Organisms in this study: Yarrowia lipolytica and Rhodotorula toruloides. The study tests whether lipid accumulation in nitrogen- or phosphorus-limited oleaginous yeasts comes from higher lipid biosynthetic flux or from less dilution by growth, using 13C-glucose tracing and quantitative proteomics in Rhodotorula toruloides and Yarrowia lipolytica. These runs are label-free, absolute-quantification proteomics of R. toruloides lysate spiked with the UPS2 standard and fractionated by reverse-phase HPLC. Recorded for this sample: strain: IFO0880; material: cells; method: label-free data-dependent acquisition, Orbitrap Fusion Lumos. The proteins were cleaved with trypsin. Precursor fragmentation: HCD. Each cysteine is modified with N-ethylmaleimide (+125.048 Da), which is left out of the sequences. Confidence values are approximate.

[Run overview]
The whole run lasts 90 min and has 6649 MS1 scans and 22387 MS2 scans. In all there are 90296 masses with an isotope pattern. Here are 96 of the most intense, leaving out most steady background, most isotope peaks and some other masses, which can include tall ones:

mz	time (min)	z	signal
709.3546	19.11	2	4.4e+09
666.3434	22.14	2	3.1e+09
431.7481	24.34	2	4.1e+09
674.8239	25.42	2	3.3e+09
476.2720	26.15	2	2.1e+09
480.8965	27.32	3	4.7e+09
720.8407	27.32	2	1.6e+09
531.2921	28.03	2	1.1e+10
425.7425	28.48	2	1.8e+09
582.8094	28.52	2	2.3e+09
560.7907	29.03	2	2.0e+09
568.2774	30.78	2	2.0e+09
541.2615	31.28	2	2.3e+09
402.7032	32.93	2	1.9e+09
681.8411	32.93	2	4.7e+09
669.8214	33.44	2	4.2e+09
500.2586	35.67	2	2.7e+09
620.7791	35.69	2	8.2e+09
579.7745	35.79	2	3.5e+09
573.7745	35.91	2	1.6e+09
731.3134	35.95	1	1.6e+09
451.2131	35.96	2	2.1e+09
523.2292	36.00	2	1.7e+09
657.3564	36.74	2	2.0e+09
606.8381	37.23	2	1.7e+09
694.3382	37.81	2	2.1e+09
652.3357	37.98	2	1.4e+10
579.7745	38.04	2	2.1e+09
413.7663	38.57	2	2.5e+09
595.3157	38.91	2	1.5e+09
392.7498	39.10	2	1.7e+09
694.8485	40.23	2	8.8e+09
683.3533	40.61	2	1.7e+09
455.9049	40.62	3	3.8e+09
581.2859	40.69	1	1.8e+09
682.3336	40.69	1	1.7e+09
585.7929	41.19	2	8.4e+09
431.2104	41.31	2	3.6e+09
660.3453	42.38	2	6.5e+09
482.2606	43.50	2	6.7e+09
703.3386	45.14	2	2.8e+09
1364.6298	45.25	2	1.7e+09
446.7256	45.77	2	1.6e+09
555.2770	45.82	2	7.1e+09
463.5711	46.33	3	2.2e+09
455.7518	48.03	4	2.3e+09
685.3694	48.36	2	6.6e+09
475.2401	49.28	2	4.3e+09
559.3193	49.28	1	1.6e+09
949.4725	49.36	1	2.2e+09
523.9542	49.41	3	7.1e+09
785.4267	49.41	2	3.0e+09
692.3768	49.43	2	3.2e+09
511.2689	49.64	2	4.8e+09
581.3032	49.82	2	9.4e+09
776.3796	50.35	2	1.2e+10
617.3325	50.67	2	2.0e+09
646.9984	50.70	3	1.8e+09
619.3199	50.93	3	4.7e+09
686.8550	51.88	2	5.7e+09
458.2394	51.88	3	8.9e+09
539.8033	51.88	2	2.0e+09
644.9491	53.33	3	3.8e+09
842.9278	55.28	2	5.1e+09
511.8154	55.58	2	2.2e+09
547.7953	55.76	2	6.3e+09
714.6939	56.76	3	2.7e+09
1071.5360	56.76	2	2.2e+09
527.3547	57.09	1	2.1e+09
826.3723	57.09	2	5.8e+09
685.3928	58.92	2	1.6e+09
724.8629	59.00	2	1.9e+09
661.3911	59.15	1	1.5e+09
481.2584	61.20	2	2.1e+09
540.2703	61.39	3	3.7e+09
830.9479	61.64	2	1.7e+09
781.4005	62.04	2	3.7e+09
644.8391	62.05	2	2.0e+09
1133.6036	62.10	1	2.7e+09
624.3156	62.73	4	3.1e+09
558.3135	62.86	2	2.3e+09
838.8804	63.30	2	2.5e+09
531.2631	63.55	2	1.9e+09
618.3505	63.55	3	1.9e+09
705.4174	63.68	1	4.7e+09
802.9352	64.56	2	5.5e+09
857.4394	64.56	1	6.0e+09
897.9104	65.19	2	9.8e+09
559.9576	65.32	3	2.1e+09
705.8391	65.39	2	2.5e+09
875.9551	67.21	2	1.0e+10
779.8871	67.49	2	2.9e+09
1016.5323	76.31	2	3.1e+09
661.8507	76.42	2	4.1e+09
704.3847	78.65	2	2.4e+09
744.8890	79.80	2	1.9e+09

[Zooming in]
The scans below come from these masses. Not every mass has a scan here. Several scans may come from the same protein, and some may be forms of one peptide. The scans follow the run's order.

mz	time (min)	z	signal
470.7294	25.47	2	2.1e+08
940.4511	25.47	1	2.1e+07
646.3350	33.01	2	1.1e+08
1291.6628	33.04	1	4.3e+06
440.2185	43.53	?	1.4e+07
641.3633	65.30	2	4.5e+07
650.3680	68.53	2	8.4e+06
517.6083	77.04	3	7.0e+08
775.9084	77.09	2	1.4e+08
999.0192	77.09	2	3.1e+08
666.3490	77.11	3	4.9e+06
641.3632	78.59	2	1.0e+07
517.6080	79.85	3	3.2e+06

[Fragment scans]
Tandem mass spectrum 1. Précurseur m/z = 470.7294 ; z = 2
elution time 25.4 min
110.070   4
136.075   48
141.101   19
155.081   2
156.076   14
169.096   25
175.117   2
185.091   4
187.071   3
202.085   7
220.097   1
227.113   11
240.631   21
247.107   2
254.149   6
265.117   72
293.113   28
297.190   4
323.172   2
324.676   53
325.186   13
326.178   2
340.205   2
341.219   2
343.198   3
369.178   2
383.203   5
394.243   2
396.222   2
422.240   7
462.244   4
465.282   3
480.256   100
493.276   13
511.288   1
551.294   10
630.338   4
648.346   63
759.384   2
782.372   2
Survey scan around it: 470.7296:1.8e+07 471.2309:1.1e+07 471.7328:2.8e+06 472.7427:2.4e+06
Shortlist: {"YEPAPGVAH": 0.99}
From: Cytochrome b-c1 complex subunit 2, mitochondrial (FGENESH: predicted gene_17.68, A0A0K3CP13)
Peaks accounted for: 110.070 = imm. H, 136.075 = imm. Y, 141.101 = PA-28 internal, 155.081 = PG internal, 156.076 = y1, 169.096 = PA internal, 227.113 = y2, 240.631 = y5^2, 254.149 = PGV internal, 265.117 = a2, 293.113 = b2, 323.172 = PAPG internal, 324.676 = y7^2, 325.186 = APGV internal, 326.178 = y3, 383.203 = y4, 422.240 = PAPGV internal, 480.256 = y5, 493.276 = PAPGVA internal, 551.294 = y6, 648.346 = y7, 759.384 = y8-18

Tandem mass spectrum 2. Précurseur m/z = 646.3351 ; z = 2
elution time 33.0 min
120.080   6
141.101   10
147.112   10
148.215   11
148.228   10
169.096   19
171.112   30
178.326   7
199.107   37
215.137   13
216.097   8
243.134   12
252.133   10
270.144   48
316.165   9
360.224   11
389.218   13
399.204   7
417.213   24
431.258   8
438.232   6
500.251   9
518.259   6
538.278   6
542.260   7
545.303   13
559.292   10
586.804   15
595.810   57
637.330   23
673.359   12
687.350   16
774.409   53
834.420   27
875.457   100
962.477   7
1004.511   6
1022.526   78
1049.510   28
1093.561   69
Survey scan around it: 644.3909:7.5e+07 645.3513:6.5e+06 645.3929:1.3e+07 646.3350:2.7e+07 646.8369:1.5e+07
Shortlist: {"TPAFTTQNAGGVK": 0.99}
From: Cytochrome b-c1 complex subunit 2, mitochondrial (FGENESH: predicted gene_17.68, A0A0K3CP13)
Peaks accounted for: 120.080 = imm. F, 141.101 = PA-28 internal, 147.112 = y1, 169.096 = PA internal, 171.112 = a2, 199.107 = b2, 252.133 = b3-18, 270.144 = b3, 316.165 = PAF internal, 360.224 = y4, 389.218 = a4, 399.204 = b4-18, 417.213 = b4, 431.258 = y5, 438.232 = y9^2, 500.251 = b5-18, 518.259 = b5, 538.278 = y11-18^2, 545.303 = y6, 586.804 = y12-18^2, 595.810 = y12^2, 637.330 = parent-18^2, 673.359 = y7, 774.409 = y8, 875.457 = y9, 1004.511 = y10-18, 1022.526 = y10, 1093.561 = y11

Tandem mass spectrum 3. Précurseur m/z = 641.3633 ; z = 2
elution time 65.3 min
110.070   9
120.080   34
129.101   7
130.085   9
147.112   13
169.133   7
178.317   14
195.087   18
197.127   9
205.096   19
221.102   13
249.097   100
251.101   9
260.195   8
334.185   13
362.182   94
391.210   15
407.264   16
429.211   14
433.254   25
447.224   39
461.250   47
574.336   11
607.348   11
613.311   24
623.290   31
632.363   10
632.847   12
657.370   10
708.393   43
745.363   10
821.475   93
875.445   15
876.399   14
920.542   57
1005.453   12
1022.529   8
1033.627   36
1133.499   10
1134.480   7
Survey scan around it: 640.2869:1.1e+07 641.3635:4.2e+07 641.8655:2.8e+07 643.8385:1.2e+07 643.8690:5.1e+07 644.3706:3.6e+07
Shortlist: {"[Glu->pyro-Glu]-EHLVLTAEFLK": 0.75}
From: Cytochrome b-c1 complex subunit 2, mitochondrial (FGENESH: predicted gene_17.68, A0A0K3CP13), if the peptide is right
Peaks accounted for: 110.070 = imm. H, 120.080 = imm. F, 129.101 = y1-18, 130.085 = y1-17, 147.112 = y1, 221.102 = a2, 249.097 = b2, 260.195 = y2, 334.185 = a3, 362.182 = b3, 407.264 = y3, 433.254 = a4, 461.250 = b4, 574.336 = b5, 607.348 = y5, 632.363 = parent-18^2, 632.847 = parent-17^2, 657.370 = b6-18, 708.393 = y6, 821.475 = y7, 920.542 = y8, 1022.529 = b9, 1033.627 = y9

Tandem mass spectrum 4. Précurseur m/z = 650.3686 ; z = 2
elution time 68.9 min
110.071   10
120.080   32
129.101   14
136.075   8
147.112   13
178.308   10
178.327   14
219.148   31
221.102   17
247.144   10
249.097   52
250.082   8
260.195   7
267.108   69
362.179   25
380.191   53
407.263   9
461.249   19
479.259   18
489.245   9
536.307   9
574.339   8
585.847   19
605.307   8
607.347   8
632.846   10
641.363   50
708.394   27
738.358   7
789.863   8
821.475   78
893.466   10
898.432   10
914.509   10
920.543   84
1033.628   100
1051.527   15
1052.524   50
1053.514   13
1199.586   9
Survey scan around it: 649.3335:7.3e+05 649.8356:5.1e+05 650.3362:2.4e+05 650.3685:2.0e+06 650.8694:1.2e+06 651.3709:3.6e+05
Shortlist: {"EHLVLTAEFLK": 0.99}
From: Cytochrome b-c1 complex subunit 2, mitochondrial (FGENESH: predicted gene_17.68, A0A0K3CP13)
Peaks accounted for: 110.071 = imm. H, 120.080 = imm. F, 129.101 = y1-18, 147.112 = y1, 249.097 = b2-18, 260.195 = y2, 267.108 = b2, 362.179 = b3-18, 380.191 = b3, 407.263 = y3, 461.249 = b4-18, 479.259 = b4, 536.307 = y4, 574.339 = b5-18, 585.847 = y10^2, 607.347 = y5, 641.363 = parent-18^2, 708.394 = y6, 821.475 = y7, 893.466 = b8, 920.543 = y8, 1033.628 = y9

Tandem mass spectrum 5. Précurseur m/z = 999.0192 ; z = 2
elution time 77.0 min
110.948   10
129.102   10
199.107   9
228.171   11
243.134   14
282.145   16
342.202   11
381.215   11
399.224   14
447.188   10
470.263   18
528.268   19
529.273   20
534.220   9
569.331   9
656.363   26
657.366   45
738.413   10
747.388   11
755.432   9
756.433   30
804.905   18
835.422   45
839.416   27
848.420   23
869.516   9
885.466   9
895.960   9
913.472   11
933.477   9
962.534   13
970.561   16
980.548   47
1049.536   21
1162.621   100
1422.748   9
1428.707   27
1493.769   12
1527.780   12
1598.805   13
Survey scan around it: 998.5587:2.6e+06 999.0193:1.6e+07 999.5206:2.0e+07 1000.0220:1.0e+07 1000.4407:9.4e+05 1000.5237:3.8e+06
Shortlist: {"PTTVAVGNTHALPYADSLGL": 0.99}
From: a variant or close relative of Cytochrome b-c1 complex subunit 2, mitochondrial (FGENESH: predicted gene_17.68, A0A0K3CP13)
Peaks accounted for: 199.107 = b2, 282.145 = b3-18, 381.215 = b4-18, 399.224 = b4, 447.188 = PYAD internal, 470.263 = b5, 534.220 = PYADS internal, 569.331 = b6, 747.388 = b15^2, 804.905 = b16^2, 835.422 = y8, 839.416 = b17-18^2, 848.420 = b17^2, 895.960 = b18-18^2, 933.477 = b19^2, 1049.536 = b11, 1162.621 = b12, 1422.748 = b14, 1428.707 = y14, 1493.769 = b15, 1527.780 = y15, 1598.805 = y16

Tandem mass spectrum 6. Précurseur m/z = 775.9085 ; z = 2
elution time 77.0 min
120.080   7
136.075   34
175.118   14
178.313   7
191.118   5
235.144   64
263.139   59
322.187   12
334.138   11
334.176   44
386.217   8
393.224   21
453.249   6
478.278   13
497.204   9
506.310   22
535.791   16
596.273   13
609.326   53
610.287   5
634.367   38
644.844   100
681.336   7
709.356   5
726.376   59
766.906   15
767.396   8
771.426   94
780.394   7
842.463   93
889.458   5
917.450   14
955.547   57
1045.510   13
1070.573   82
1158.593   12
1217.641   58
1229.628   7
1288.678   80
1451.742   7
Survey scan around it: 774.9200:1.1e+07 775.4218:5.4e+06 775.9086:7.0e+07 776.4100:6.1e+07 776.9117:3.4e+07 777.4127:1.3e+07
Shortlist: {"VYAFDLAHQLAFR": 0.99}
From: Cytochrome b-c1 complex subunit 2, mitochondrial (FGENESH: predicted gene_17.68, A0A0K3CP13)
Peaks accounted for: 120.080 = imm. F, 136.075 = imm. Y, 175.118 = y1, 235.144 = a2, 263.139 = b2, 322.187 = y2, 334.138 = AFD internal, 334.176 = b3, 386.217 = y6^2, 393.224 = y3, 478.278 = y8^2, 497.204 = YAFD internal, 506.310 = y4, 535.791 = y9^2, 596.273 = b5, 609.326 = y10^2, 634.367 = y5, 644.844 = y11^2, 709.356 = b6, 726.376 = y12^2, 766.906 = parent-18^2, 767.396 = parent-17^2, 771.426 = y6, 780.394 = b7, 842.463 = y7, 889.458 = a8, 917.450 = b8, 955.547 = y8, 1045.510 = b9, 1070.573 = y9, 1158.593 = b10, 1217.641 = y10, 1229.628 = b11, 1288.678 = y11, 1451.742 = y12

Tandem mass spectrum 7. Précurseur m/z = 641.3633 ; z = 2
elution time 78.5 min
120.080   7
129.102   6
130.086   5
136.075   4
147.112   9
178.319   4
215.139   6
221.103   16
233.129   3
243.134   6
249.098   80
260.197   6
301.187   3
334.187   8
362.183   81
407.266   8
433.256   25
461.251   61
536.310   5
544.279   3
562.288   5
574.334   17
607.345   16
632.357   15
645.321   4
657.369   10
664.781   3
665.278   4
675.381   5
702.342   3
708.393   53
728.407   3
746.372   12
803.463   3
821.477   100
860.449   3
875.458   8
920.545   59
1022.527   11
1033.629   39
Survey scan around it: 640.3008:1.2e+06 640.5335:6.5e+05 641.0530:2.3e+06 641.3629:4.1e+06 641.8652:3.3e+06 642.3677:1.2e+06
Relative to scan 4, this peptide measures about 18.01 Da lighter. Shared peaks include scan 4's y2, y3, y4, y5, y6, y7, y8 and y9. Moved by the same mass: scan 4's b2 to 249.098, b3 to 362.183, b4 to 461.251, b8 to 875.458.
Shortlist: {"[Glu->pyro-Glu]-EHLVLTAEFLK": 0.75}
From: Cytochrome b-c1 complex subunit 2, mitochondrial (FGENESH: predicted gene_17.68, A0A0K3CP13), if the peptide is right
Peaks accounted for: 120.080 = imm. F, 129.102 = y1-18, 130.086 = y1-17, 147.112 = y1, 215.139 = LT internal, 221.103 = a2, 249.098 = b2, 260.197 = y2, 334.187 = a3, 362.183 = b3, 407.266 = y3, 433.256 = a4, 461.251 = b4, 536.310 = y4, 574.334 = b5, 607.345 = y5, 632.357 = parent-18^2, 657.369 = b6-18, 675.381 = b6, 708.393 = y6, 728.407 = b7-18, 803.463 = y7-18, 821.477 = y7, 875.458 = b8, 920.545 = y8, 1022.527 = b9, 1033.629 = y9

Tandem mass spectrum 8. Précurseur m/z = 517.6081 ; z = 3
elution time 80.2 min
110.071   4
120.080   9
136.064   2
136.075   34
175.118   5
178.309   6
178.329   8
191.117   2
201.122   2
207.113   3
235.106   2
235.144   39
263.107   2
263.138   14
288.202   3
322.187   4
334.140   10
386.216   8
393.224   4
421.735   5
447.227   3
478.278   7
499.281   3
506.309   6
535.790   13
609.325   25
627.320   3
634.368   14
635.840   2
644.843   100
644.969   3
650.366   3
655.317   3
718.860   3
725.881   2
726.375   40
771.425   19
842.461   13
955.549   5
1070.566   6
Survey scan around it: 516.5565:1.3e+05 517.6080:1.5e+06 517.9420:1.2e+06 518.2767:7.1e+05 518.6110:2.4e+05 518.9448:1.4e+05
The same neutral mass as scan 6, in a different charge state, but 3 min later. The peaks in common include scan 6's y7, y8, y8^2, y9, y9^2, y10^2, y11^2 and y12^2.
Shortlist: {"VYAFDLAHQLAFR": 0.99}
From: Cytochrome b-c1 complex subunit 2, mitochondrial (FGENESH: predicted gene_17.68, A0A0K3CP13)
Peaks accounted for: 110.071 = imm. H, 120.080 = imm. F, 136.075 = imm. Y, 175.118 = y1, 207.113 = YA-28 internal, 235.106 = YA internal, 235.144 = a2, 263.138 = b2, 322.187 = y2, 334.140 = AFD internal, 386.216 = y6^2, 393.224 = y3, 421.735 = y7^2, 478.278 = y8^2, 506.309 = y4, 535.790 = y9^2, 609.325 = y10^2, 634.368 = y5, 635.840 = y11-18^2, 644.843 = y11^2, 726.375 = y12^2, 771.425 = y6, 842.461 = y7, 955.549 = y8, 1070.566 = y9

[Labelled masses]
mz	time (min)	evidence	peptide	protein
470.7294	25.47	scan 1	YEPAPGVAH	Cytochrome b-c1 complex subunit 2, mitochondrial (A0A0K3CP13)
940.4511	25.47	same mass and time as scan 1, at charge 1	YEPAPGVAH	Cytochrome b-c1 complex subunit 2, mitochondrial (A0A0K3CP13)
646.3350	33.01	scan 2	TPAFTTQNAGGVK	Cytochrome b-c1 complex subunit 2, mitochondrial (A0A0K3CP13)
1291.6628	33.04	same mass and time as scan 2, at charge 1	TPAFTTQNAGGVK	Cytochrome b-c1 complex subunit 2, mitochondrial (A0A0K3CP13)
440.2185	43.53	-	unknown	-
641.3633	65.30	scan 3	[Glu->pyro-Glu]-EHLVLTAEFLK (uncertain)	Cytochrome b-c1 complex subunit 2, mitochondrial (A0A0K3CP13), if the peptide is right
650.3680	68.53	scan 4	EHLVLTAEFLK	Cytochrome b-c1 complex subunit 2, mitochondrial (A0A0K3CP13)
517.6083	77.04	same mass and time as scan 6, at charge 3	VYAFDLAHQLAFR	Cytochrome b-c1 complex subunit 2, mitochondrial (A0A0K3CP13)
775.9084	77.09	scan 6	VYAFDLAHQLAFR	Cytochrome b-c1 complex subunit 2, mitochondrial (A0A0K3CP13)
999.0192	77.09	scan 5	PTTVAVGNTHALPYADSLGL	a variant or close relative of Cytochrome b-c1 complex subunit 2, mitochondrial (A0A0K3CP13)
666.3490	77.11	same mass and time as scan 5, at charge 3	PTTVAVGNTHALPYADSLGL	a variant or close relative of Cytochrome b-c1 complex subunit 2, mitochondrial (A0A0K3CP13)
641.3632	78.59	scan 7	[Glu->pyro-Glu]-EHLVLTAEFLK (uncertain)	Cytochrome b-c1 complex subunit 2, mitochondrial (A0A0K3CP13), if the peptide is right
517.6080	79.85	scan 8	VYAFDLAHQLAFR	Cytochrome b-c1 complex subunit 2, mitochondrial (A0A0K3CP13)

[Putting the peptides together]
- Scans 1, 2, 4, 5, 6 and 8: 5 peptides of Cytochrome b-c1 complex subunit 2, mitochondrial (FGENESH: predicted gene_17.68, A0A0K3CP13) or of its close relatives. Scans 3 and 7 may belong here too.